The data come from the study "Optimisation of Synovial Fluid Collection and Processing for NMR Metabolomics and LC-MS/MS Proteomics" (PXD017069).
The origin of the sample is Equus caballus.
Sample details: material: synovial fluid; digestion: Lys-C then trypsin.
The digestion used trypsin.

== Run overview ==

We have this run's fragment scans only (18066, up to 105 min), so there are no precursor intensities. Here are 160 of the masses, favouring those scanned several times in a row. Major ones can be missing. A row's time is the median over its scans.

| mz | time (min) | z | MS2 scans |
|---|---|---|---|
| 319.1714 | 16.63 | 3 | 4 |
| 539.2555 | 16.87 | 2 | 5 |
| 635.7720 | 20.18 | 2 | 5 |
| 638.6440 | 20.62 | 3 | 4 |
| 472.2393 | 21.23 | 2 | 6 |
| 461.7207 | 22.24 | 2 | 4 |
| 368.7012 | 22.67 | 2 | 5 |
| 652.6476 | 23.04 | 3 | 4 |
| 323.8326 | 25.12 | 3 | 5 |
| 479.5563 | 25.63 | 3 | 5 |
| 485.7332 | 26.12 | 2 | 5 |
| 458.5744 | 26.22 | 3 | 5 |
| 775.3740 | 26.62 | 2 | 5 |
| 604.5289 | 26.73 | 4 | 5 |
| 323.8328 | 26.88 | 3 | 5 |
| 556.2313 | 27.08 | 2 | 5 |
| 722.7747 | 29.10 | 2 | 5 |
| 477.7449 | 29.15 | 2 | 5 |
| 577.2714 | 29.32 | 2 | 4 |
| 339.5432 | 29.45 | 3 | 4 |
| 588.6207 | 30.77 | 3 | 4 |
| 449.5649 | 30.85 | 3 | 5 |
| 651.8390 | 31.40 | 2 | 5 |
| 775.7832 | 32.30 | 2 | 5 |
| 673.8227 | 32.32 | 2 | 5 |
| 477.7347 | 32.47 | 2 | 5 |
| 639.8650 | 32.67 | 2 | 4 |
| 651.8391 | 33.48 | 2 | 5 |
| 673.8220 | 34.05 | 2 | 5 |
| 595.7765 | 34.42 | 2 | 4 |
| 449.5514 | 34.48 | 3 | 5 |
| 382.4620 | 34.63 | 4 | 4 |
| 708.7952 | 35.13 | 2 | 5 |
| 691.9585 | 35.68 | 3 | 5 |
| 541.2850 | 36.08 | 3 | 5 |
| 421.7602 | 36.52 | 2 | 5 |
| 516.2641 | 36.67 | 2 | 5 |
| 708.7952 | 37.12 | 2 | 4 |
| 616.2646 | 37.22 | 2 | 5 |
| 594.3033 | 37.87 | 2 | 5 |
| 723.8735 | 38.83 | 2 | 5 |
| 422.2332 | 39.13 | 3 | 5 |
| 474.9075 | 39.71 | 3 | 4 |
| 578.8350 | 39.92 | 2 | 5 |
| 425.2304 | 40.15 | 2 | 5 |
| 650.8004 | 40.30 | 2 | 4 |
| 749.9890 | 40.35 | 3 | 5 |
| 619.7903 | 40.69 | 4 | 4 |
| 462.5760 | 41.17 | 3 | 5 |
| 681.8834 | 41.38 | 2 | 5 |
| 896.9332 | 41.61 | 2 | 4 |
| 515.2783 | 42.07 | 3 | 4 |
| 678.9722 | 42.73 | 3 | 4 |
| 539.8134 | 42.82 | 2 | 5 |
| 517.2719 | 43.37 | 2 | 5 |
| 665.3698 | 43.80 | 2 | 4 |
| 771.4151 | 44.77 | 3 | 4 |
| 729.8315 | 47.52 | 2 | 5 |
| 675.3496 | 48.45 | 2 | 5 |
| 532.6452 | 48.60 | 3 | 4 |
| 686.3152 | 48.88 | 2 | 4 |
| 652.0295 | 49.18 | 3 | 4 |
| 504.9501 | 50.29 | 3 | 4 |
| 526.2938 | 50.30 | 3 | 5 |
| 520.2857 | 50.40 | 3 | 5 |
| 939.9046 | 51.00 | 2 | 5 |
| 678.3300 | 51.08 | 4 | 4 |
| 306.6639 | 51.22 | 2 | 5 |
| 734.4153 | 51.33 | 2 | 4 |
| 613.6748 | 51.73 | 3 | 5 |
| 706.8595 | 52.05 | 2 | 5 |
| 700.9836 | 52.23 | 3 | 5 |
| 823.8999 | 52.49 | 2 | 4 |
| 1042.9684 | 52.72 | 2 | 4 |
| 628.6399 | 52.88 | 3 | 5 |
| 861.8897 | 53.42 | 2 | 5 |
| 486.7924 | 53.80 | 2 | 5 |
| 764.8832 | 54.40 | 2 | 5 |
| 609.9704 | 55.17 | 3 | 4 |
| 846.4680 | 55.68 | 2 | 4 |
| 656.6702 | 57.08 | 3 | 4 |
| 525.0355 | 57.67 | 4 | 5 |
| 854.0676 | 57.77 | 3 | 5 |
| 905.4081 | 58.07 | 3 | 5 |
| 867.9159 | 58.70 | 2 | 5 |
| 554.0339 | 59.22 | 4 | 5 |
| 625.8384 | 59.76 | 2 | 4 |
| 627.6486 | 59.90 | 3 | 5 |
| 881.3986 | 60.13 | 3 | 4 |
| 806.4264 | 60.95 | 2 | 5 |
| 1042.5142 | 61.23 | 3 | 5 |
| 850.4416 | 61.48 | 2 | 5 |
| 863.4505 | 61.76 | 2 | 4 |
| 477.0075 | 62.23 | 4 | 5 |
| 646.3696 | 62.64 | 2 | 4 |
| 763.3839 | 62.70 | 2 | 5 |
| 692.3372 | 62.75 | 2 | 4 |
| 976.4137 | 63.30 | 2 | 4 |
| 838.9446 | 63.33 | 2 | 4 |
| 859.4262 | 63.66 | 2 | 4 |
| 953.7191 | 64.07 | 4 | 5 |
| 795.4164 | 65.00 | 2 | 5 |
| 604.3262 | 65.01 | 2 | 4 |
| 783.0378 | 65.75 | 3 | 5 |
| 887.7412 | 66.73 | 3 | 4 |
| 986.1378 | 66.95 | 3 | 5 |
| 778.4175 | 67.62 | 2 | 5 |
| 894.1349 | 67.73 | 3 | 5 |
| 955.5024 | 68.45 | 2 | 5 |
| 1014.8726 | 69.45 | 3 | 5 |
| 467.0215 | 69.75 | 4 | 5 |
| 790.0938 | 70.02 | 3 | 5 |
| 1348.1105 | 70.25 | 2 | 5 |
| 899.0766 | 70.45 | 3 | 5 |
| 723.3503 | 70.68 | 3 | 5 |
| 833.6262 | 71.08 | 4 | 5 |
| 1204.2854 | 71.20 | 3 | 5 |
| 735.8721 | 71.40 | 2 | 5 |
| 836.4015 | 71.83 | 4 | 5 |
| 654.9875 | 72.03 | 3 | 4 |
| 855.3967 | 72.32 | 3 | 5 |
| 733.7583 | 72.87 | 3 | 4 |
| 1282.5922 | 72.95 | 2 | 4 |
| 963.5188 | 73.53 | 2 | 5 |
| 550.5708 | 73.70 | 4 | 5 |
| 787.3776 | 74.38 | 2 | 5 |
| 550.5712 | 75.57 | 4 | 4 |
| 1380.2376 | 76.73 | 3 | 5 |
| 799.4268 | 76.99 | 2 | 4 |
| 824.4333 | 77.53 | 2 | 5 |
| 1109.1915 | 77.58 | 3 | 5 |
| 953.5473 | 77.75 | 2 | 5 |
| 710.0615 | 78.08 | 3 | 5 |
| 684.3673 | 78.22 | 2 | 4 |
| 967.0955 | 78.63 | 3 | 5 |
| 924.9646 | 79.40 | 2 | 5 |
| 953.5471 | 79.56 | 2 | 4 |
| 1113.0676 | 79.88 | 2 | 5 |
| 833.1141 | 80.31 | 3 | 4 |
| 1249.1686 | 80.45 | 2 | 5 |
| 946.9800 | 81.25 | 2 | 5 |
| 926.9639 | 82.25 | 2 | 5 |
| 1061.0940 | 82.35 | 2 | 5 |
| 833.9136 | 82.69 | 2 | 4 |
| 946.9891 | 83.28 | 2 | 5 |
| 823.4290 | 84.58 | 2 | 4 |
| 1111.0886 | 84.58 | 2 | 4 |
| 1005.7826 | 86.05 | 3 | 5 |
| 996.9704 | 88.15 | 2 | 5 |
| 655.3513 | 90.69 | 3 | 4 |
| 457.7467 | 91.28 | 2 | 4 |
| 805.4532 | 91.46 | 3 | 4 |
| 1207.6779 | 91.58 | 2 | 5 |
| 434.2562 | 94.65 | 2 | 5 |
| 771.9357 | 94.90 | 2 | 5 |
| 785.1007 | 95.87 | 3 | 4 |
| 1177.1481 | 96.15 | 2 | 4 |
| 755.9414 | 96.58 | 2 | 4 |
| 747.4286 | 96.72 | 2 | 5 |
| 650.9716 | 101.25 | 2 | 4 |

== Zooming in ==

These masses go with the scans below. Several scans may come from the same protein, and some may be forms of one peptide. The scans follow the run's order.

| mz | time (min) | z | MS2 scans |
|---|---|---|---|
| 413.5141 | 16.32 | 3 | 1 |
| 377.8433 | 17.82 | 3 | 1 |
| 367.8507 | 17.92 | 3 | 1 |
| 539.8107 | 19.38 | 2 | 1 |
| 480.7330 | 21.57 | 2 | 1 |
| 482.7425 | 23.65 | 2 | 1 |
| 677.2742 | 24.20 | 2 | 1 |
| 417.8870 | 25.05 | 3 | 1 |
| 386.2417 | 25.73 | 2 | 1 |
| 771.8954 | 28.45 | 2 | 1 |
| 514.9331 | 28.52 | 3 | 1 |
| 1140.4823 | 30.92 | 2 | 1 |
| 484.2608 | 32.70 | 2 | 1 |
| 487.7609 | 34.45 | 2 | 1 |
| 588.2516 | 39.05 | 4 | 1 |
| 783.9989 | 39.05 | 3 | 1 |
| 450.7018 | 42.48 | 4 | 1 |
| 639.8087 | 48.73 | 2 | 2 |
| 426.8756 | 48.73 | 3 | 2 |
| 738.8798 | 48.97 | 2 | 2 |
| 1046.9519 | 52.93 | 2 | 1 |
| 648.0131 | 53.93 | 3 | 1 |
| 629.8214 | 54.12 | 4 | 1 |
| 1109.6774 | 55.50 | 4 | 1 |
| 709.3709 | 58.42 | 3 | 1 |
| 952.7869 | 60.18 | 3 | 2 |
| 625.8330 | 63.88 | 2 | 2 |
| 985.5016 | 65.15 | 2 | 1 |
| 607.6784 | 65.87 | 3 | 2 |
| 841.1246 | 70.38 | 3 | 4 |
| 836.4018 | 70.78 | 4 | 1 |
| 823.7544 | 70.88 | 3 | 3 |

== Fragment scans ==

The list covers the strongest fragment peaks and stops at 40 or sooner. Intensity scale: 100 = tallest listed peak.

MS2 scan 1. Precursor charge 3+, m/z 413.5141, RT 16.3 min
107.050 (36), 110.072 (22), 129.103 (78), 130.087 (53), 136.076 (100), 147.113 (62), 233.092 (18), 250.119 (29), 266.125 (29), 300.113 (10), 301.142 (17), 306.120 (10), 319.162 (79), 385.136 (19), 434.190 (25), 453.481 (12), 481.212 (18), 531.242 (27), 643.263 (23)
Candidate peptides:
* NYC[+57.0215]RNPDGDK: confident, 99%
Assigned peaks: y1 at 147.113, y3 at 319.162, y4 at 434.190, y5 at 531.242, y5^2 at 266.125, y8^2 at 481.212, y1-18 at 129.103, y1-17 at 130.087, a2 at 250.119, internal PDGD at 385.136, Y immonium at 136.076

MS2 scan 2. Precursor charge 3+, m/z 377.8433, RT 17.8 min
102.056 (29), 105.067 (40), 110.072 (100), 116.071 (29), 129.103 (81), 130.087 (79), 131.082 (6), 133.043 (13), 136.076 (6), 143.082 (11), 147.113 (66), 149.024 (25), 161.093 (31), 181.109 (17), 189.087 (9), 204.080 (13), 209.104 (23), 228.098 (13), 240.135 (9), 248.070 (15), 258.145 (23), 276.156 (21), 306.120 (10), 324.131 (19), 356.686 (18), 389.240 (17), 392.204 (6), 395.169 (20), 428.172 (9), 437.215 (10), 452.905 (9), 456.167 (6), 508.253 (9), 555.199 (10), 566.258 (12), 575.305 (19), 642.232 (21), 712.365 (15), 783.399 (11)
Candidate peptides:
* TSC[+57.0215]AHADLEK: confident, 99%
Assigned peaks: y1 at 147.113, y2 at 276.156, y3 at 389.240, y5 at 575.305, y6 at 712.365, y6^2 at 356.686, y7 at 783.399, y7^2 at 392.204, b2 at 189.087, y1-18 at 129.103, y1-17 at 130.087, y2-18 at 258.145, a2 at 161.093, p^2 at 566.258, internal AH-28 at 181.109, internal AH at 209.104, internal SC[+57.0215] at 248.070, internal HAD at 324.131, internal AHAD at 395.169, internal HADL at 437.215, internal SC[+57.0215]AH at 456.167, E immonium at 102.056, H immonium at 110.072, C(cam) immonium at 133.043

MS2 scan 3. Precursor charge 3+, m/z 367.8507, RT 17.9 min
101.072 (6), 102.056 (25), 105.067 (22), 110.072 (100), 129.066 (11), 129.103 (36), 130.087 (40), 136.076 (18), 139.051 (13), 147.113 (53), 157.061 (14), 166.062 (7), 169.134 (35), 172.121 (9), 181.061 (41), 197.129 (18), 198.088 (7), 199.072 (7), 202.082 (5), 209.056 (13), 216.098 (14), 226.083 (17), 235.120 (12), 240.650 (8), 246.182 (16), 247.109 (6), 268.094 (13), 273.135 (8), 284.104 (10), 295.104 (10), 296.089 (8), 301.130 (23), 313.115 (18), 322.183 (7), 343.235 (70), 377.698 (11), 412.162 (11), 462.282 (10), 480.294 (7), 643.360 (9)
Candidate peptides:
* ENSQYHPVK: confident, 99%
Assigned peaks: y1 at 147.113, y2 at 246.182, y3 at 343.235, y3^2 at 172.121, y4 at 480.294, y4^2 at 240.650, y5 at 643.360, y5^2 at 322.183, y1-18 at 129.103, y1-17 at 130.087, y4-18 at 462.282, y6-17^2 at 377.698, b2-18 at 226.083, b3-18 at 313.115, a1 at 102.056, a2 at 216.098, internal PV-28 at 169.134, internal PV at 197.129, internal NS at 202.082, internal HP at 235.120, internal YH-28 at 273.135, internal YH at 301.130, Q immonium at 101.072, H immonium at 110.072, Y immonium at 136.076

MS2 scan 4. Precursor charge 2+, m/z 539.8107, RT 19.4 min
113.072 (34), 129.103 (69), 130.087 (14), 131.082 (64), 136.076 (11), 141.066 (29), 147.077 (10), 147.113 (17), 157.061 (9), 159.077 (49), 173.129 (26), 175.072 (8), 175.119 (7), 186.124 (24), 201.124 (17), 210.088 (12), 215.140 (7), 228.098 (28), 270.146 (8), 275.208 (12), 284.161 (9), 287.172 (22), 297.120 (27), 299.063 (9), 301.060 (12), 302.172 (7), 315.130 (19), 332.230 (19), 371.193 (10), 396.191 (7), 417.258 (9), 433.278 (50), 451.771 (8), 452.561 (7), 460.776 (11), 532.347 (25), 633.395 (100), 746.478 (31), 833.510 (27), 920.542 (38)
Candidate peptides:
* GTSSITVTGKK: confident, 99%
Assigned peaks: y1 at 147.113, y2 at 275.208, y3 at 332.230, y4 at 433.278, y5 at 532.347, y6 at 633.395, y7 at 746.478, y8 at 833.510, y8^2 at 417.258, y9 at 920.542, y9^2 at 460.776, b2 at 159.077, y1-18 at 129.103, y1-17 at 130.087, y9-18^2 at 451.771, b2-18 at 141.066, b3-18 at 228.098, b4-18 at 315.130, a2 at 131.082, internal SS-28 at 147.077, internal SS-18 at 157.061, internal SI-28 at 173.129, internal SS at 175.072, internal GK at 186.124, internal SI at 201.124, internal IT at 215.140, internal SIT-18 at 284.161, internal TGK at 287.172, internal SIT at 302.172

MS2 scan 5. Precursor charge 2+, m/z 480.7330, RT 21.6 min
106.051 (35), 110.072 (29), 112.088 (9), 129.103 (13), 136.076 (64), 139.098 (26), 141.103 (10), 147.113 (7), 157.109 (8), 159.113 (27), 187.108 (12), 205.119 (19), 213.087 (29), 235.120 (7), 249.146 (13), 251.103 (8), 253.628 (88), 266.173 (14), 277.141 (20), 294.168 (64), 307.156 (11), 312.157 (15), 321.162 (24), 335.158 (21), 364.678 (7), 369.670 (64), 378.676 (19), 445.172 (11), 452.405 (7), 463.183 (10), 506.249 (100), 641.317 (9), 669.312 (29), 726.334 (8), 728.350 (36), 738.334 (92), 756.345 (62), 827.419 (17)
Candidate peptides: no peptide assigned

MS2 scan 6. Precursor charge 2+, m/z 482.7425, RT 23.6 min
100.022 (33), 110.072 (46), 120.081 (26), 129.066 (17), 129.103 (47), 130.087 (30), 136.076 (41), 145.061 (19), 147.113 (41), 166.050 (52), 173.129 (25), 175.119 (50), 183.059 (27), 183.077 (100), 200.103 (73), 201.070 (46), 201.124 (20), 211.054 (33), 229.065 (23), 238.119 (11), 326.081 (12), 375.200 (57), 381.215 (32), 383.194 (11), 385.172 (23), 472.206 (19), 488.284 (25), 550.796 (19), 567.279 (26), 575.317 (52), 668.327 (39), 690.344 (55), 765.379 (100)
Candidate peptides:
* AQPTGESFK: confident, 99%
Assigned peaks: y1 at 147.113, y3 at 381.215, y5 at 567.279, y6 at 668.327, y7 at 765.379, y7^2 at 383.194, b2 at 200.103, y1-18 at 129.103, y1-17 at 130.087, b2-17 at 183.077, internal PTGE at 385.172, internal PTGES at 472.206, F immonium at 120.081

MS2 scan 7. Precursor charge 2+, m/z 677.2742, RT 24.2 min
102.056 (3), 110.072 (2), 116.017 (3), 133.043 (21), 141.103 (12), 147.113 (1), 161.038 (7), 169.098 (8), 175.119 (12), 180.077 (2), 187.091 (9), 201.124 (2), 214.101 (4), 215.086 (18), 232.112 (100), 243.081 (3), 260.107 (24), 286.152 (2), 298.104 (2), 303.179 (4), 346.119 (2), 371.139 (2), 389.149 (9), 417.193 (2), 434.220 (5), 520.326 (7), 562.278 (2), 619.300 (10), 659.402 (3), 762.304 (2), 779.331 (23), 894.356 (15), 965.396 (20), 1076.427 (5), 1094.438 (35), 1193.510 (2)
Candidate peptides:
* C[+57.0215]VEADC[+57.0215]GQMQR: confident, 99%
Assigned peaks: y1 at 175.119, y2 at 303.179, y3 at 434.220, y4 at 562.278, y5 at 619.300, y6 at 779.331, y7 at 894.356, y8 at 965.396, y9 at 1094.438, y10 at 1193.510, b2 at 260.107, b3 at 389.149, y2-17 at 286.152, y3-17 at 417.193, y6-17 at 762.304, y9-18 at 1076.427, b3-18 at 371.139, a1 at 133.043, a2 at 232.112, internal C[+57.0215]GQ at 346.119, E immonium at 102.056

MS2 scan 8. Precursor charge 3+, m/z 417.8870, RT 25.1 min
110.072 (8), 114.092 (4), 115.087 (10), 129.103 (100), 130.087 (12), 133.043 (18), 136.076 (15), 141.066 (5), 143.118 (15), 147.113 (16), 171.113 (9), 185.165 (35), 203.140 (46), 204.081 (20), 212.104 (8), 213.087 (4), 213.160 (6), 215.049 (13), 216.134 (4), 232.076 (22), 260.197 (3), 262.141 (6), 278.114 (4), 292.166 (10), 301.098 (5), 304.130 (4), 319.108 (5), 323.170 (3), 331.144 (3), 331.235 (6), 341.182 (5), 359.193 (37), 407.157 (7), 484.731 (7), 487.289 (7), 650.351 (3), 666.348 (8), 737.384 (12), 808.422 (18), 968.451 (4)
Candidate peptides:
* IVAC[+57.0215]ASYKPDK: confident, 99%
Assigned peaks: y1 at 147.113, y2 at 262.141, y3 at 359.193, y4 at 487.289, y5 at 650.351, y6 at 737.384, y7 at 808.422, y8 at 968.451, y8^2 at 484.731, b2 at 213.160, y1-18 at 129.103, y1-17 at 130.087, y3-18 at 341.182, a2 at 185.165, internal C[+57.0215]AS-18 at 301.098, internal C[+57.0215]AS at 319.108, internal VAC[+57.0215] at 331.144, C(cam) immonium at 133.043, Y immonium at 136.076

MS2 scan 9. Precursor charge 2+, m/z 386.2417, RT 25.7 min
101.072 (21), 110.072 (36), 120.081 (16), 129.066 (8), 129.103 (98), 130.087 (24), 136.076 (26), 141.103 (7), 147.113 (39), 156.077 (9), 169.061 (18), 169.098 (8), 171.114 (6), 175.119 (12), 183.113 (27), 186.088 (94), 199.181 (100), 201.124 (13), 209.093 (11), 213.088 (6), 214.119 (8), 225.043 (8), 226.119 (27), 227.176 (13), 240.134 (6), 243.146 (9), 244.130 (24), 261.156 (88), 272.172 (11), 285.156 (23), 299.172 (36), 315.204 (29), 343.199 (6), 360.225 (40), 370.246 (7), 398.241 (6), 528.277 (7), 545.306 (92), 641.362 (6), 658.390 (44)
Candidate peptides:
* ILGQVNK: confident, 99%
Assigned peaks: y1 at 147.113, y2 at 261.156, y3 at 360.225, y5 at 545.306, y6 at 658.390, b2 at 227.176, y1-18 at 129.103, y1-17 at 130.087, y2-18 at 243.146, y2-17 at 244.130, y3-17 at 343.199, y5-17 at 528.277, y6-17 at 641.362, a2 at 199.181, internal LG at 171.114, internal GQ at 186.088, internal VN at 214.119, internal GQV at 285.156, internal LGQ at 299.172, internal LGQV at 398.241, Q immonium at 101.072

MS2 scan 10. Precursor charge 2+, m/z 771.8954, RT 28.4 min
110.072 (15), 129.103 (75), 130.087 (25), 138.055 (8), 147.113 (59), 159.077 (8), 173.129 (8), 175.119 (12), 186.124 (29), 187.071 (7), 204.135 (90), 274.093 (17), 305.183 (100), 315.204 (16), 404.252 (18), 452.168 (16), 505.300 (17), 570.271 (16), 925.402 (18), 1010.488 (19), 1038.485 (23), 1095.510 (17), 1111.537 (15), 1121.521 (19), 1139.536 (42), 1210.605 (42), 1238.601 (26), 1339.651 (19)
Candidate peptides:
* GESYRGTSSITVTGK: confident, 99%
Assigned peaks: y1 at 147.113, y2 at 204.135, y3 at 305.183, y4 at 404.252, y5 at 505.300, b2 at 187.071, b9 at 925.402, b10 at 1038.485, b11 at 1139.536, b11^2 at 570.271, b12 at 1238.601, b13 at 1339.651, y1-18 at 129.103, y1-17 at 130.087, y2-18 at 186.124, b11-18 at 1121.521, a2 at 159.077, a10 at 1010.488, a11 at 1111.537, a12 at 1210.605

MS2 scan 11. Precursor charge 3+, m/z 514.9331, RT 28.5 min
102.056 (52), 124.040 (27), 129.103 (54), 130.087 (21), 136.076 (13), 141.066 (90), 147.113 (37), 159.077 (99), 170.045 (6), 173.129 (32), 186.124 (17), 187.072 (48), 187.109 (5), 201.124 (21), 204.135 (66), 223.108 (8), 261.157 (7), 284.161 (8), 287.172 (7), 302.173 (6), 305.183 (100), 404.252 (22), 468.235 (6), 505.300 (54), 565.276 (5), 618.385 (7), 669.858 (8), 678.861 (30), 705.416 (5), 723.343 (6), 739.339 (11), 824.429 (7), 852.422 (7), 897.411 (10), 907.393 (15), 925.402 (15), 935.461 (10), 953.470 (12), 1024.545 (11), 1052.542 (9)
Same neutral mass as scan 10, at another charge and at about the same time. Recurring here: scan 10's b2, b9, y1, y2, y3, y4 and y5.
Candidate peptides:
* GESYRGTSSITVTGK: confident, 99%
Assigned peaks: y1 at 147.113, y2 at 204.135, y3 at 305.183, y4 at 404.252, y5 at 505.300, y6 at 618.385, y7 at 705.416, y13^2 at 678.861, b2 at 187.072, b9 at 925.402, y1-18 at 129.103, y1-17 at 130.087, y2-18 at 186.124, y2-17 at 187.109, y3-18 at 287.172, y13-18^2 at 669.858, b9-18 at 907.393, a2 at 159.077, a9 at 897.411, internal SI-28 at 173.129, internal SI at 201.124, internal SIT-18 at 284.161, internal SIT at 302.173, E immonium at 102.056, Y immonium at 136.076

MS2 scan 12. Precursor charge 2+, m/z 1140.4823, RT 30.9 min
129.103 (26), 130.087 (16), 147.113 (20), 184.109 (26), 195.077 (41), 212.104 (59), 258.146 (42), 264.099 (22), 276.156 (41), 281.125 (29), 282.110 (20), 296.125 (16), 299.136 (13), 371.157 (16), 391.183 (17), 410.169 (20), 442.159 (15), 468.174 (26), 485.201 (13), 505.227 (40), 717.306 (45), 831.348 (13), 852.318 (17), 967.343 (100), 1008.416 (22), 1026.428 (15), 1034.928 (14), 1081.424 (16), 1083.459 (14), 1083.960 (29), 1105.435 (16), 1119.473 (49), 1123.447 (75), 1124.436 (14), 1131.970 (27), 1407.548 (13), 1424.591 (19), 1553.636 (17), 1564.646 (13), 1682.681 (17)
Candidate peptides:
* NPSEGLEENYC[+57.0215]RNPDNDEK: confident, 99%
Assigned peaks: y1 at 147.113, y2 at 276.156, y3 at 391.183, y4 at 505.227, y6 at 717.306, y7 at 831.348, y11 at 1424.591, y12 at 1553.636, y13 at 1682.681, y17^2 at 1034.928, y18^2 at 1083.459, b2 at 212.104, b3 at 299.136, b5 at 485.201, y1-18 at 129.103, y1-17 at 130.087, y2-18 at 258.146, y17-17^2 at 1026.428, b2-17 at 195.077, b3-18 at 281.125, b3-17 at 282.110, b4-18 at 410.169, b5-17 at 468.174, a2 at 184.109, p-17^2 at 1131.970, internal PSEG at 371.157, internal PDND at 442.159, y18^2 M+1 at 1083.960

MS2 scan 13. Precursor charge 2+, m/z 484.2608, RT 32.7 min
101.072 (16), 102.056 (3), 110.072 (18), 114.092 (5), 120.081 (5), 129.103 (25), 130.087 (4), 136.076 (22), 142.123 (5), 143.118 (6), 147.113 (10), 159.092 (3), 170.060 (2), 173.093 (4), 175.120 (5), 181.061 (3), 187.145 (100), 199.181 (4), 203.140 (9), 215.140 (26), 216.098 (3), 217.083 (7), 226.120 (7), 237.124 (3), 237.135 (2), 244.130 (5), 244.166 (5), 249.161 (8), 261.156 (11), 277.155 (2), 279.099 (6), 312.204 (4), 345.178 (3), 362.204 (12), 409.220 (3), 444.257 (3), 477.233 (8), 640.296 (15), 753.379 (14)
Candidate peptides:
* TLIYDTNK: confident, 98%
Assigned peaks: y1 at 147.113, y2 at 261.156, y3 at 362.204, y4 at 477.233, y5 at 640.296, y6 at 753.379, b2 at 215.140, y1-18 at 129.103, y1-17 at 130.087, y2-17 at 244.130, y3-17 at 345.178, a2 at 187.145, internal TN at 216.098, internal DT at 217.083, internal IY-28 at 249.161, internal IY at 277.155, internal YD at 279.099, Y immonium at 136.076

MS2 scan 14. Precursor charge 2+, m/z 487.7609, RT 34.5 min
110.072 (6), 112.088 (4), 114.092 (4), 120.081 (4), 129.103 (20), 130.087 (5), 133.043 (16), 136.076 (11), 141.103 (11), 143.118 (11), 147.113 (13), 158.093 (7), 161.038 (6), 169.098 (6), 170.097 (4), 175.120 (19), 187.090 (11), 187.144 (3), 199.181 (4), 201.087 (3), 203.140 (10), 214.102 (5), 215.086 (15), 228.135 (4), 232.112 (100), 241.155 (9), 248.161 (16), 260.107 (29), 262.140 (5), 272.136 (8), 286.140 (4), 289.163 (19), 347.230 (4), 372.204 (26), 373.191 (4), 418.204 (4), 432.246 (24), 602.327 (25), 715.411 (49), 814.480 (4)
Candidate peptides:
* C[+57.0215]VLLAENR: confident, 99%
Assigned peaks: y1 at 175.120, y2 at 289.163, y3 at 418.204, y5 at 602.327, y6 at 715.411, y7 at 814.480, b2 at 260.107, b3 at 373.191, y1-17 at 158.093, y2-17 at 272.136, a1 at 133.043, a2 at 232.112, internal AE at 201.087, R-17 immonium at 112.088

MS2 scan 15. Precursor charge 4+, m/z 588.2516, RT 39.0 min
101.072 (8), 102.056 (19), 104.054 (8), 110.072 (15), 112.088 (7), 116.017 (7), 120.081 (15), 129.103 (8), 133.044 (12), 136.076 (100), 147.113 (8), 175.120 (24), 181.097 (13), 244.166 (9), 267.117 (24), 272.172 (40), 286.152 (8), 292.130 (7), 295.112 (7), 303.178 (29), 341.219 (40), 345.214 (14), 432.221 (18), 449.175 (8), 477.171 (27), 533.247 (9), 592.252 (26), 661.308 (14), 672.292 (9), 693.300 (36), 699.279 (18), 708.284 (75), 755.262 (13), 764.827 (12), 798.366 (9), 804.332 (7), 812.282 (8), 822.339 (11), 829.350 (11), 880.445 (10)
Candidate peptides:
* RC[+57.0215]C[+57.0215]YDGAFRNDLETC[+57.0215]EQR: confident, 99%
Assigned peaks: y1 at 175.120, y2 at 303.178, y3 at 432.221, y4 at 592.252, y5 at 693.300, y6 at 822.339, y13^2 at 798.366, b3 at 477.171, b5 at 755.262, b6 at 812.282, b11^2 at 708.284, b12^2 at 764.827, b13^2 at 829.350, y2-17 at 286.152, y6-18 at 804.332, b11-18^2 at 699.279, a3 at 449.175, internal FRND at 533.247, Q immonium at 101.072, E immonium at 102.056, R-17 immonium at 112.088, F immonium at 120.081, C(cam) immonium at 133.044, Y immonium at 136.076

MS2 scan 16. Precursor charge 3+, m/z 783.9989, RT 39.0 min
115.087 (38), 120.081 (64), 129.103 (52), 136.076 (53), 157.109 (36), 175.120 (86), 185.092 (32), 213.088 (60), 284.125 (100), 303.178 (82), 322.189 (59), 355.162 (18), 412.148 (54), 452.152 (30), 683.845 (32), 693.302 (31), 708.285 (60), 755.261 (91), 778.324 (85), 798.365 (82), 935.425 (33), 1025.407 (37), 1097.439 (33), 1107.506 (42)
The same neutral mass as scan 15, at another charge and at about the same time. The peaks in common include scan 15's b5, b11^2, y1, y2, y5 and y13^2.
Candidate peptides:
* RC[+57.0215]C[+57.0215]YDGAFRNDLETC[+57.0215]EQR: fairly confident, 90%
Assigned peaks: y1 at 175.120, y2 at 303.178, y5 at 693.302, y7 at 935.425, y13^2 at 798.365, y17^2 at 1097.439, b5 at 755.261, b11^2 at 708.285, y1-18 at 157.109, p-17^3 at 778.324, F immonium at 120.081, Y immonium at 136.076

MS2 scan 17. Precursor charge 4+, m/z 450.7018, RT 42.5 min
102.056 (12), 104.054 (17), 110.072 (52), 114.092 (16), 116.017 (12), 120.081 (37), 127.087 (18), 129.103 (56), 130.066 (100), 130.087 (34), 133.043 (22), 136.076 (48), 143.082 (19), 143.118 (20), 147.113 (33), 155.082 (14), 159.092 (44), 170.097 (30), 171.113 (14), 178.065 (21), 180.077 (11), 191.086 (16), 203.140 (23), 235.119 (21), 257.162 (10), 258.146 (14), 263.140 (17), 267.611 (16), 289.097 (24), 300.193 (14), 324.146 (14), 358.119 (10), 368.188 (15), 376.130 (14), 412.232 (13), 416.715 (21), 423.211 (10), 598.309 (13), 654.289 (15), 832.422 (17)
Candidate peptides:
* C[+57.0215]QSWSSMTPHWHQK: confident, 99%
Assigned peaks: y1 at 147.113, y3 at 412.232, y4 at 598.309, y5^2 at 368.188, y6 at 832.422, y6^2 at 416.715, b2 at 289.097, b3 at 376.130, y1-18 at 129.103, y1-17 at 130.087, y2-18 at 257.162, y2-17 at 258.146, b3-18 at 358.119, a1 at 133.043, M immonium at 104.054, H immonium at 110.072, W immonium at 159.092

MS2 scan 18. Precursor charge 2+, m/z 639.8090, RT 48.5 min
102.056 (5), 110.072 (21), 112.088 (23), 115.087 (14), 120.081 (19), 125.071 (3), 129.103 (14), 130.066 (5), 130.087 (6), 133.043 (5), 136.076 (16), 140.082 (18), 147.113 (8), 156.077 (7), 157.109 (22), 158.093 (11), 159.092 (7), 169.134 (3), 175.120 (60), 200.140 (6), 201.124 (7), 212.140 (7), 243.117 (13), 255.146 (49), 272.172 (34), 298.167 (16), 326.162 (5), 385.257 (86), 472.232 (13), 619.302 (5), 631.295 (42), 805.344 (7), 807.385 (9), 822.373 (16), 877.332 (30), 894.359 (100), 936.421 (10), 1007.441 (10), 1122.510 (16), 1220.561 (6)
Candidate peptides:
* RWEFC[+57.0215]DIPR: confident, 99%
Assigned peaks: y1 at 175.120, y2 at 272.172, y3 at 385.257, y6 at 807.385, y7 at 936.421, y8 at 1122.510, b3 at 472.232, b4 at 619.302, b6 at 894.359, b7 at 1007.441, y1-18 at 157.109, y1-17 at 158.093, y2-17 at 255.146, b2-17 at 326.162, b6-17 at 877.332, p-17^2 at 631.295, E immonium at 102.056, R-17 immonium at 112.088, F immonium at 120.081, C(cam) immonium at 133.043, W immonium at 159.092

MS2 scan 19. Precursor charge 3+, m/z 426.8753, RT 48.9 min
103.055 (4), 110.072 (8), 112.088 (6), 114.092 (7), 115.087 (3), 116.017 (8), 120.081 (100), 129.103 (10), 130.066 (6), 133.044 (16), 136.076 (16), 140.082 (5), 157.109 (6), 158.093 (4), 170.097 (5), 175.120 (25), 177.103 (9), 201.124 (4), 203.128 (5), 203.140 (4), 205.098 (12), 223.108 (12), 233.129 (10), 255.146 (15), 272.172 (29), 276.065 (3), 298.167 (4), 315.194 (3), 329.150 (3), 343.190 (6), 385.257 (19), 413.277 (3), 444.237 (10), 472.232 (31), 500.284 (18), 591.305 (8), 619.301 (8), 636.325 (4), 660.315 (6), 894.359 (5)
The same neutral mass as scan 18, at another charge and at about the same time. The peaks in common include scan 18's b3, b4, b6, y1, y2 and y3.
Candidate peptides:
* RWEFC[+57.0215]DIPR: confident, 99%
Assigned peaks: y1 at 175.120, y2 at 272.172, y3 at 385.257, y4 at 500.284, y5 at 660.315, b2 at 343.190, b3 at 472.232, b4 at 619.301, b6 at 894.359, y1-18 at 157.109, y1-17 at 158.093, y2-17 at 255.146, a2 at 315.194, a3 at 444.237, a4 at 591.305, internal C[+57.0215]D at 276.065, R-17 immonium at 112.088, F immonium at 120.081, C(cam) immonium at 133.044

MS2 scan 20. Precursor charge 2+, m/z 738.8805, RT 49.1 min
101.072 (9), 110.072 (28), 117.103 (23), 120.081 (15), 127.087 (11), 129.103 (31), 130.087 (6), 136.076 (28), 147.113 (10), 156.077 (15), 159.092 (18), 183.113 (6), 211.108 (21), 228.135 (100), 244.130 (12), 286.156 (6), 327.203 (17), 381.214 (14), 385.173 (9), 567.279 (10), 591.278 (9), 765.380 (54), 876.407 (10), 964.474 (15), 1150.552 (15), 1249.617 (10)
Relative to scan 6, this peptide measures about 512.28 Da heavier. Recurring here: that scan's y1, y3, y5 and y7.
Candidate peptides:
* VQVWAQPTGESFK: confident, 99%
Assigned peaks: y1 at 147.113, y3 at 381.214, y5 at 567.279, y7 at 765.380, y9 at 964.474, y10 at 1150.552, y11 at 1249.617, b2 at 228.135, b3 at 327.203, y1-18 at 129.103, y1-17 at 130.087, y8-17 at 876.407, b2-17 at 211.108, internal VW at 286.156, internal PTGE at 385.173, Q immonium at 101.072, F immonium at 120.081, W immonium at 159.092

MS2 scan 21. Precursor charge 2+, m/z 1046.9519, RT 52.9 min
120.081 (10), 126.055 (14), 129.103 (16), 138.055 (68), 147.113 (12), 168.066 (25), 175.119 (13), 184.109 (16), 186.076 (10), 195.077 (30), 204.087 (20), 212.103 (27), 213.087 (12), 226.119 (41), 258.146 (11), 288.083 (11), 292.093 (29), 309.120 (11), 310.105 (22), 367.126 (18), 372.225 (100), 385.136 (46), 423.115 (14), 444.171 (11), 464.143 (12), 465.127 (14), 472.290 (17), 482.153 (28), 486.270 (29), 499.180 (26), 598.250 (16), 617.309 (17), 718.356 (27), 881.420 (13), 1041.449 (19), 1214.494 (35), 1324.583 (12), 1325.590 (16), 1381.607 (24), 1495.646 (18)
Candidate peptides:
* NPDGDVNGPWC[+57.0215]YTMNPQK: confident, 99%
Assigned peaks: y1 at 147.113, y3 at 372.225, y4 at 486.270, y5 at 617.309, y6 at 718.356, y7 at 881.420, y8 at 1041.449, y10 at 1324.583, y11 at 1381.607, y12 at 1495.646, b2 at 212.103, b5 at 499.180, b6 at 598.250, y1-18 at 129.103, y2-17 at 258.146, b2-17 at 195.077, b3-18 at 309.120, b3-17 at 310.105, b4-17 at 367.126, b5-17 at 482.153, a2 at 184.109, internal PD at 213.087, internal PQ at 226.119, internal DGD at 288.083, internal PDGD at 385.136, internal PWC[+57.0215] at 444.171, y10 M+1 at 1325.590

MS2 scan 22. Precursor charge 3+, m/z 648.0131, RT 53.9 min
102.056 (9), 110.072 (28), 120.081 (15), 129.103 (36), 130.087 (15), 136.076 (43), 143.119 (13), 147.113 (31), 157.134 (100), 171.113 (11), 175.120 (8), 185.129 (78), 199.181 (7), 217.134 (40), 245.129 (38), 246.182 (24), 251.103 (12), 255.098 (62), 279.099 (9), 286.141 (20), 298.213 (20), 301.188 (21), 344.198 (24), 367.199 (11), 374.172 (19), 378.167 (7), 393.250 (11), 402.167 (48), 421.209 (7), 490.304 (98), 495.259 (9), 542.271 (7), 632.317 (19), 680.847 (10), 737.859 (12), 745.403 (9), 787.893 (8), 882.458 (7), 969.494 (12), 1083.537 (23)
Candidate peptides:
* ALLAVDYINSHIHQGYK: confident, 99%
Assigned peaks: y1 at 147.113, y3 at 367.199, y4 at 495.259, y5 at 632.317, y6 at 745.403, y7 at 882.458, y8 at 969.494, y9 at 1083.537, y9^2 at 542.271, y12^2 at 737.859, b2 at 185.129, b3 at 298.213, y1-18 at 129.103, y1-17 at 130.087, a2 at 157.134, internal AV-28 at 143.119, internal AV at 171.113, internal DY-28 at 251.103, internal DY at 279.099, internal AVD at 286.141, internal VDY at 378.167, H immonium at 110.072, Y immonium at 136.076

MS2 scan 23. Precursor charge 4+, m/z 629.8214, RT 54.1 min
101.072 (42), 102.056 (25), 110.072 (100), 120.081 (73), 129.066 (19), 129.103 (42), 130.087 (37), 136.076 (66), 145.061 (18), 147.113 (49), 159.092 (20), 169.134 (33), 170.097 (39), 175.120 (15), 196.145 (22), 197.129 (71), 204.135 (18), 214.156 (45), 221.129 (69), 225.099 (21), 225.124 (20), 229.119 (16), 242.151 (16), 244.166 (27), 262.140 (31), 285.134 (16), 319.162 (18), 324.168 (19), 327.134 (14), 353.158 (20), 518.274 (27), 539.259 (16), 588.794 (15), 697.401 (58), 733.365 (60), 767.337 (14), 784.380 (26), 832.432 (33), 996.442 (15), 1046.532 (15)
Candidate peptides:
* QLSGGQNSVSHVYLDVVSQHFSK: fairly confident, 90%
Assigned peaks: y1 at 147.113, y4 at 518.274, y6 at 733.365, y7 at 832.432, y9 at 1046.532, b2 at 242.151, y1-18 at 129.103, y1-17 at 130.087, b2-17 at 225.124, b11-18^2 at 539.259, b12-18^2 at 588.794, b15-18^2 at 784.380, a1 at 101.072, a2 at 214.156, internal SG at 145.061, internal SH at 225.099, internal LD at 229.119, internal HF at 285.134, internal VSH at 324.168, internal SQH at 353.158, H immonium at 110.072, F immonium at 120.081, Y immonium at 136.076

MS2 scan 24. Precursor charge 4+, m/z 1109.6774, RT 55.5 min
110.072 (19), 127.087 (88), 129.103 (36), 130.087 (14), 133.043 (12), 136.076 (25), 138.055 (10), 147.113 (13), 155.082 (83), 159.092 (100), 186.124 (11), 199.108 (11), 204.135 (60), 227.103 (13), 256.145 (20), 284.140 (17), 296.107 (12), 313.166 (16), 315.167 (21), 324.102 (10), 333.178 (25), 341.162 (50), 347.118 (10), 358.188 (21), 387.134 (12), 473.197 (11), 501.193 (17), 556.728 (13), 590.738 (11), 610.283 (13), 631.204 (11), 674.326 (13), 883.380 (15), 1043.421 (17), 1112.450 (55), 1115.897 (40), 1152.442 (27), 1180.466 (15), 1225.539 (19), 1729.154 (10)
Candidate peptides:
* GPWC[+57.0215]YTTDPGTRFDYC[+57.0215]DIPEC[+57.0215]EDEC[+57.0215]MHC[+57.0215]SGENYEGK: fairly confident, 90%
Assigned peaks: y1 at 147.113, y2 at 204.135, y3 at 333.178, y5 at 610.283, y8 at 883.380, y9 at 1043.421, y10 at 1180.466, y10^2 at 590.738, y18^2 at 1115.897, y28^3 at 1152.442, b2 at 155.082, b3 at 341.162, b4 at 501.193, y1-18 at 129.103, y1-17 at 130.087, y2-18 at 186.124, y3-18 at 315.167, a2 at 127.087, a3 at 313.166, a4 at 473.197, internal PE-28 at 199.108, internal PE at 227.103, internal PW-28 at 256.145, internal PW at 284.140, internal C[+57.0215]Y-28 at 296.107, internal C[+57.0215]Y at 324.102, internal WC[+57.0215] at 347.118, internal PEC[+57.0215] at 387.134, internal PEC[+57.0215]ED at 631.204, internal PGTRFD at 674.326, H immonium at 110.072, C(cam) immonium at 133.043, Y immonium at 136.076, W immonium at 159.092

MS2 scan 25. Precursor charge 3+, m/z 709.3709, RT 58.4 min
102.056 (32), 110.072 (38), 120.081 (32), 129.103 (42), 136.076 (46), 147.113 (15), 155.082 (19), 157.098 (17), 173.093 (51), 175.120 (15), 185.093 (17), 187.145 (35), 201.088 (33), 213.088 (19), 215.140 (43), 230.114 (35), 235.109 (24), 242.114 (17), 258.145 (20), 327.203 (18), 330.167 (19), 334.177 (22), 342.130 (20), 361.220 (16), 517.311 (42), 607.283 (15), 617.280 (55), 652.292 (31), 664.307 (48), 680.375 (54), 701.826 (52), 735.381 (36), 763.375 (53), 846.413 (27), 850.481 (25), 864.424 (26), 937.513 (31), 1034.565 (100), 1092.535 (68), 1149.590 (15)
Candidate peptides:
* RESYAGVTLDPSGIYGVVSR: confident, 99%
Assigned peaks: y1 at 175.120, y3 at 361.220, y5 at 517.311, y6 at 680.375, y8 at 850.481, y9 at 937.513, y10 at 1034.565, y11 at 1149.590, b5 at 607.283, b6 at 664.307, b7 at 763.375, b8 at 864.424, b10 at 1092.535, b8-18 at 846.413, a7 at 735.381, internal GV-28 at 129.103, internal GV at 157.098, internal PS at 185.093, internal TL-28 at 187.145, internal DP at 213.088, internal TL at 215.140, internal YA at 235.109, internal PSG at 242.114, internal GVT at 258.145, internal TLD at 330.167, internal GIY at 334.177, E immonium at 102.056, Y immonium at 136.076

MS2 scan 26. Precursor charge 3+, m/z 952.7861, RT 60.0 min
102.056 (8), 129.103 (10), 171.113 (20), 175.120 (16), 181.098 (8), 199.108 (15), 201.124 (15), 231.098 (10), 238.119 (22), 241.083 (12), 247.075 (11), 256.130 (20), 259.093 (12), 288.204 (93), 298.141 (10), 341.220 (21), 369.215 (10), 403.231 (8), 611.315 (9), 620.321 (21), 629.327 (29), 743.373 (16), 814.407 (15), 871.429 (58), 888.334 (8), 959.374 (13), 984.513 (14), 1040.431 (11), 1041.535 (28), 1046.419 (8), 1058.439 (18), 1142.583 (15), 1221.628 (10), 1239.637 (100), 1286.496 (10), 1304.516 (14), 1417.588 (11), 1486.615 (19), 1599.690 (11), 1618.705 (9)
Candidate peptides:
* EESSSGSSHAVMDISLPTGIGANPEDLR: confident, 99%
Assigned peaks: y1 at 175.120, y2 at 288.204, y3 at 403.231, y5 at 629.327, y6 at 743.373, y7 at 814.407, y8 at 871.429, y9 at 984.513, y10 at 1041.535, y11 at 1142.583, y12 at 1239.637, y12^2 at 620.321, b2 at 259.093, b9 at 888.334, b10 at 959.374, b11 at 1058.439, b13 at 1304.516, b14 at 1417.588, y5-18 at 611.315, y12-18 at 1221.628, b2-18 at 241.083, b11-18 at 1040.431, b13-18 at 1286.496, b15-18 at 1486.615, b16-18 at 1599.690, a1 at 102.056, a2 at 231.098, internal AV at 171.113, internal PT-18 at 181.098, internal PT at 199.108, internal IS at 201.124, internal PTG-18 at 238.119, internal MD at 247.075, internal PTG at 256.130, internal LPTG at 369.215

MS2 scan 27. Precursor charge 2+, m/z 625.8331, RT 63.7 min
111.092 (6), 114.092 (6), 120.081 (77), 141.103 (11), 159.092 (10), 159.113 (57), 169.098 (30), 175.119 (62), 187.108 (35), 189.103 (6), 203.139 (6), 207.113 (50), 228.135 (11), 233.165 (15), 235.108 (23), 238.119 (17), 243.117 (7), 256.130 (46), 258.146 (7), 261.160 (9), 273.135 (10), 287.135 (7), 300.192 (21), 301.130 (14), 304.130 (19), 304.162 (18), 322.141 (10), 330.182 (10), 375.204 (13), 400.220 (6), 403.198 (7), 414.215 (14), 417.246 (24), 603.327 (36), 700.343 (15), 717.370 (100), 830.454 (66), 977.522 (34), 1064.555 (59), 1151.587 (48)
Candidate peptides:
* VSSFINWIER: confident, 99%
Assigned peaks: y1 at 175.119, y2 at 304.162, y3 at 417.246, y4 at 603.327, y5 at 717.370, y6 at 830.454, y7 at 977.522, y8 at 1064.555, y9 at 1151.587, b2 at 187.108, y2-17 at 287.135, y3-17 at 400.220, y5-17 at 700.343, b2-18 at 169.098, b3-18 at 256.130, b4-18 at 403.198, a2 at 159.113, internal SF-28 at 207.113, internal IN at 228.135, internal FI-28 at 233.165, internal SF at 235.108, internal FI at 261.160, internal NW-28 at 273.135, internal NW at 301.130, internal SSF-18 at 304.130, internal SSF at 322.141, internal FIN at 375.204, internal INW at 414.215, F immonium at 120.081, W immonium at 159.092

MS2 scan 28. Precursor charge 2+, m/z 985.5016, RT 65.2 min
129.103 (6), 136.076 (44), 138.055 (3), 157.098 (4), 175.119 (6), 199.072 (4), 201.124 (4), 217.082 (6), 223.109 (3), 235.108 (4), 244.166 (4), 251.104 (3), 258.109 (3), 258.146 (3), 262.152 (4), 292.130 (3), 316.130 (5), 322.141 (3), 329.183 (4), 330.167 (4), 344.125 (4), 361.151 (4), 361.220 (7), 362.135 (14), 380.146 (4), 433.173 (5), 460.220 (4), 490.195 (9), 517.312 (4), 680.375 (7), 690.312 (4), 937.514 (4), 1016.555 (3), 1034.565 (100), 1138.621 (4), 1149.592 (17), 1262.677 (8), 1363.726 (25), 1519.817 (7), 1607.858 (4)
Against scan 25, this peptide measures about 156.10 Da lighter. The peaks in common include scan 25's y1, y3, y5, y6, y9, y10 and y11.
Candidate peptides:
* ESYAGVTLDPSGIYGVVSR: confident, 99%
Assigned peaks: y1 at 175.119, y2 at 262.152, y3 at 361.220, y5 at 517.312, y6 at 680.375, y9 at 937.514, y10 at 1034.565, y11 at 1149.592, y12 at 1262.677, y13 at 1363.726, y15 at 1519.817, b2 at 217.082, b3 at 380.146, y10-18 at 1016.555, b2-18 at 199.072, b3-18 at 362.135, b4-18 at 433.173, b5-18 at 490.195, b7-18 at 690.312, internal GV-28 at 129.103, internal GV at 157.098, internal VT at 201.124, internal SY-28 at 223.109, internal YA at 235.108, internal SY at 251.104, internal GVT at 258.146, internal YAG at 292.130, internal SYA at 322.141, internal AGVT at 329.183, internal TLD at 330.167, Y immonium at 136.076

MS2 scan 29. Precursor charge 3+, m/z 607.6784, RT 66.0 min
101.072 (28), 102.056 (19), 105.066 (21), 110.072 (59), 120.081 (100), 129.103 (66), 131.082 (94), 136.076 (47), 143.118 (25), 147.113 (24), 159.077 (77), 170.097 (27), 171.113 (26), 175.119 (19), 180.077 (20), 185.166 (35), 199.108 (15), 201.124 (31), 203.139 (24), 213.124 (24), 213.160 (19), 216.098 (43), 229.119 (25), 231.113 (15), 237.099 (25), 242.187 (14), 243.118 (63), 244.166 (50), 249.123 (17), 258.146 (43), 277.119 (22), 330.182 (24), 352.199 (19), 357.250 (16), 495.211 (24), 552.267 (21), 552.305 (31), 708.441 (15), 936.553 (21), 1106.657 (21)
Candidate peptides:
* SAVLSQEGIDILTHLPK: confident, 99%
Assigned peaks: y1 at 147.113, y2 at 244.166, y3 at 357.250, y6 at 708.441, y8 at 936.553, y10 at 1106.657, b2 at 159.077, b3 at 258.146, y1-18 at 129.103, a2 at 131.082, internal LTH at 352.199, Q immonium at 101.072, E immonium at 102.056, H immonium at 110.072

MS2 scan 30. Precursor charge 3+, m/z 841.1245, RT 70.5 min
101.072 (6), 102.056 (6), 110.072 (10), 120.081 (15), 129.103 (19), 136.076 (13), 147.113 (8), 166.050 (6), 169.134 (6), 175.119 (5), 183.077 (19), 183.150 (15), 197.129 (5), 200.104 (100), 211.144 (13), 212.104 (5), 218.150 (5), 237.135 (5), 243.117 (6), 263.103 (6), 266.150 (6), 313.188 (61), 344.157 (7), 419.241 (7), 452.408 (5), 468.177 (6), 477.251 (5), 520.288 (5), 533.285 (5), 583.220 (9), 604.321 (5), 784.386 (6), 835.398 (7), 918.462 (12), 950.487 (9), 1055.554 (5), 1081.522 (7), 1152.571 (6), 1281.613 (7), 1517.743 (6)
Candidate peptides:
* AQLVPLPVSVHVEFAVAATDC[+57.0215]VAK: fairly confident, 90%
Assigned peaks: y1 at 147.113, y2 at 218.150, y4 at 477.251, y8 at 835.398, y11 at 1152.571, y12 at 1281.613, y14 at 1517.743, y18^2 at 950.487, y20^2 at 1055.554, b2 at 200.104, b3 at 313.188, y1-18 at 129.103, b2-17 at 183.077, internal VP-28 at 169.134, internal PL-28 at 183.150, internal VP at 197.129, internal PL at 211.144, internal VH at 237.135, internal PVSVH at 520.288, Q immonium at 101.072, E immonium at 102.056, H immonium at 110.072, F immonium at 120.081

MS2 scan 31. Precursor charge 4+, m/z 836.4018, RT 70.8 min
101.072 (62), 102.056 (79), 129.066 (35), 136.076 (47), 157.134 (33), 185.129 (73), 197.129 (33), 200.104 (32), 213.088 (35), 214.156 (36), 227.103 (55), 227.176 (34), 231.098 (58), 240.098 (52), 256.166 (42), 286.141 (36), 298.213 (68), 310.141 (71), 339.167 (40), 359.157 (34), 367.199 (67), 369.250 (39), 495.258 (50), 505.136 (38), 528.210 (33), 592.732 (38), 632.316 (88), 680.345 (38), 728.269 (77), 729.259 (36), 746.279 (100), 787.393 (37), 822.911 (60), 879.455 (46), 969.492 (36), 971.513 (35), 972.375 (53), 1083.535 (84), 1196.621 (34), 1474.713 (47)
Relative to scan 22, this peptide measures about 1400.56 Da heavier. Shared peaks include scan 22's y3, y4, y5, y8 and y9.
Candidate peptides:
* QLNC[+57.0215]DDPETEQAALLAVDYINSHIHQGYK: confident, 99%
Assigned peaks: y3 at 367.199, y4 at 495.258, y5 at 632.316, y8 at 969.492, y9 at 1083.535, y10 at 1196.621, y11^2 at 680.345, y12 at 1474.713, y13^2 at 787.393, y14^2 at 822.911, y15^2 at 879.455, y17^2 at 971.513, b6 at 746.279, b8 at 972.375, b3-17 at 339.167, b6-18 at 728.269, b6-17 at 729.259, a1 at 101.072, a2 at 214.156, internal AL-28 at 157.134, internal AL at 185.129, internal QA at 200.104, internal DP at 213.088, internal PE at 227.103, internal LL at 227.176, internal ET at 231.098, internal AAL at 256.166, internal AVD at 286.141, internal ALL at 298.213, internal TEQ at 359.157, internal AALL at 369.250, internal NC[+57.0215]DD at 505.136, E immonium at 102.056, Y immonium at 136.076

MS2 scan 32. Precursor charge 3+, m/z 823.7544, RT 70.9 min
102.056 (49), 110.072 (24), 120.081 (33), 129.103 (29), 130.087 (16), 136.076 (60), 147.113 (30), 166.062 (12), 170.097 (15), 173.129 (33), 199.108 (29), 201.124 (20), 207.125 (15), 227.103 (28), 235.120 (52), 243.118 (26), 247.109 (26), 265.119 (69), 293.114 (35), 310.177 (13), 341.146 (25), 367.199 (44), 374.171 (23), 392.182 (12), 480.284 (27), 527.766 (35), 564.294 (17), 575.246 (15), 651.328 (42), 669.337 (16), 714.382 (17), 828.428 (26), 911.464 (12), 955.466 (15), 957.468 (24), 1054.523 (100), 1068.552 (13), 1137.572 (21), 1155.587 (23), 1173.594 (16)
Candidate peptides:
* EYVLPHFSISIEPENSFIGYK: confident, 99%
Assigned peaks: y1 at 147.113, y2 at 310.177, y3 at 367.199, y4 at 480.284, y6 at 714.382, y7 at 828.428, y8 at 957.468, y9 at 1054.523, y9^2 at 527.766, b2 at 293.114, b3 at 392.182, b10 at 1173.594, y1-18 at 129.103, y1-17 at 130.087, b3-18 at 374.171, b8-18 at 955.466, b9-18 at 1068.552, b10-18 at 1155.587, a1 at 102.056, a2 at 265.119, internal SI-28 at 173.129, internal EP-28 at 199.108, internal SI at 201.124, internal PH-28 at 207.125, internal EP at 227.103, internal PH at 235.120, internal PEN at 341.146, internal PENSF at 575.246, internal PHFSIS at 669.337, H immonium at 110.072, F immonium at 120.081, Y immonium at 136.076

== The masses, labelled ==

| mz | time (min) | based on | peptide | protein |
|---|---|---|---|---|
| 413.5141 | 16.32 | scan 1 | NYC[+57.0215]RNPDGDK | PLG |
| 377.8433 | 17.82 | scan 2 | TSC[+57.0215]AHADLEK | Complement C5 (A0A9L0RMF3) |
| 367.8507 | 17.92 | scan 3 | ENSQYHPVK | Complement C5 (A0A9L0RMF3) |
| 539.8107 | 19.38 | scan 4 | GTSSITVTGKK | PLG |
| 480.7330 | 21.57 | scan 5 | no label | - |
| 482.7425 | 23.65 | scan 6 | AQPTGESFK | AHSG |
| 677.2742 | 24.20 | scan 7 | C[+57.0215]VEADC[+57.0215]GQMQR | Complement C5 (A0A9L0RMF3) |
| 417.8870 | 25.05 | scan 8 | IVAC[+57.0215]ASYKPDK | Complement C5 (A0A9L0RMF3) |
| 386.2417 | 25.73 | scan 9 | ILGQVNK | Complement C5 (A0A9L0RMF3) |
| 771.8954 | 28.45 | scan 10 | GESYRGTSSITVTGK | PLG |
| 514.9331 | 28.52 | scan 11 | GESYRGTSSITVTGK | PLG |
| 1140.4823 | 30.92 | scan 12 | NPSEGLEENYC[+57.0215]RNPDNDEK | PLG |
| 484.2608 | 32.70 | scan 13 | TLIYDTNK | IGL |
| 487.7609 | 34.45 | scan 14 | C[+57.0215]VLLAENR | PLG |
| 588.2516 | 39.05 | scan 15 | RC[+57.0215]C[+57.0215]YDGAFRNDLETC[+57.0215]EQR | Complement C5 (A0A9L0RMF3) |
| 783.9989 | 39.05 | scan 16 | RC[+57.0215]C[+57.0215]YDGAFRNDLETC[+57.0215]EQR | Complement C5 (A0A9L0RMF3) |
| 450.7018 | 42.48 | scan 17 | C[+57.0215]QSWSSMTPHWHQK | PLG |
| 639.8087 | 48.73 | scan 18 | RWEFC[+57.0215]DIPR | PLG |
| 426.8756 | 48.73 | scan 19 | RWEFC[+57.0215]DIPR | PLG |
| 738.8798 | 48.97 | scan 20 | VQVWAQPTGESFK | AHSG |
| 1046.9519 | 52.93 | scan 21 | NPDGDVNGPWC[+57.0215]YTMNPQK | PLG |
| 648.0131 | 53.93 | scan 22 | ALLAVDYINSHIHQGYK | AHSG |
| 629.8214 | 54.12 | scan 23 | QLSGGQNSVSHVYLDVVSQHFSK | Complement C5 (A0A9L0RMF3) |
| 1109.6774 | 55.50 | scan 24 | GPWC[+57.0215]YTTDPGTRFDYC[+57.0215]DIPEC[+57.0215]EDEC[+57.0215]MHC[+57.0215]SGENYEGK | PLG |
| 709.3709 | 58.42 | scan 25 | RESYAGVTLDPSGIYGVVSR | Complement C5 (A0A9L0RMF3) |
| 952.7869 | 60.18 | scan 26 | EESSSGSSHAVMDISLPTGIGANPEDLR | Complement C5 (A0A9L0RMF3) |
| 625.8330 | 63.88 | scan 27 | VSSFINWIER | PLG |
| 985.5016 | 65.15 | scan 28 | ESYAGVTLDPSGIYGVVSR | Complement C5 (A0A9L0RMF3) |
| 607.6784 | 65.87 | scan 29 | SAVLSQEGIDILTHLPK | Complement C5 (A0A9L0RMF3) |
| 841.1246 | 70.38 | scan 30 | AQLVPLPVSVHVEFAVAATDC[+57.0215]VAK | AHSG |
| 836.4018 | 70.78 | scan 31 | QLNC[+57.0215]DDPETEQAALLAVDYINSHIHQGYK | AHSG |
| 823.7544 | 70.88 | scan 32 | EYVLPHFSISIEPENSFIGYK | Complement C5 (A0A9L0RMF3) |

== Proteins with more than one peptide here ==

- Scans 1, 4, 10, 11, 12, 14, 17, 18, 19, 21, 24 and 27: 10 peptides of Plasminogen (PLG, A0A9L0SQ87). These scans cover residues 140-147, 209-263, 320-328, 449-478, 491-500, 601-618 and 864-873 of its 878 residues.
- Scans 2, 3, 7, 8, 9, 15, 16, 23, 25, 26, 28, 29 and 32: 12 peptides of Complement C5 (C5, A0A9L0RMF3). These scans cover residues 91-113, 221-241, 697-714, 936-955, 989-1005, 1085-1091, 1120-1128, 1402-1440, 1527-1537 and 1604-1613 of its 1679 residues.
- Scans 6, 20, 22, 30 and 31: 5 peptides of Alpha-2-HS-glycoprotein (AHSG, A0A5F5Q0V8). These scans cover residues 29-57, 66-78 and 187-210 of its 363 residues.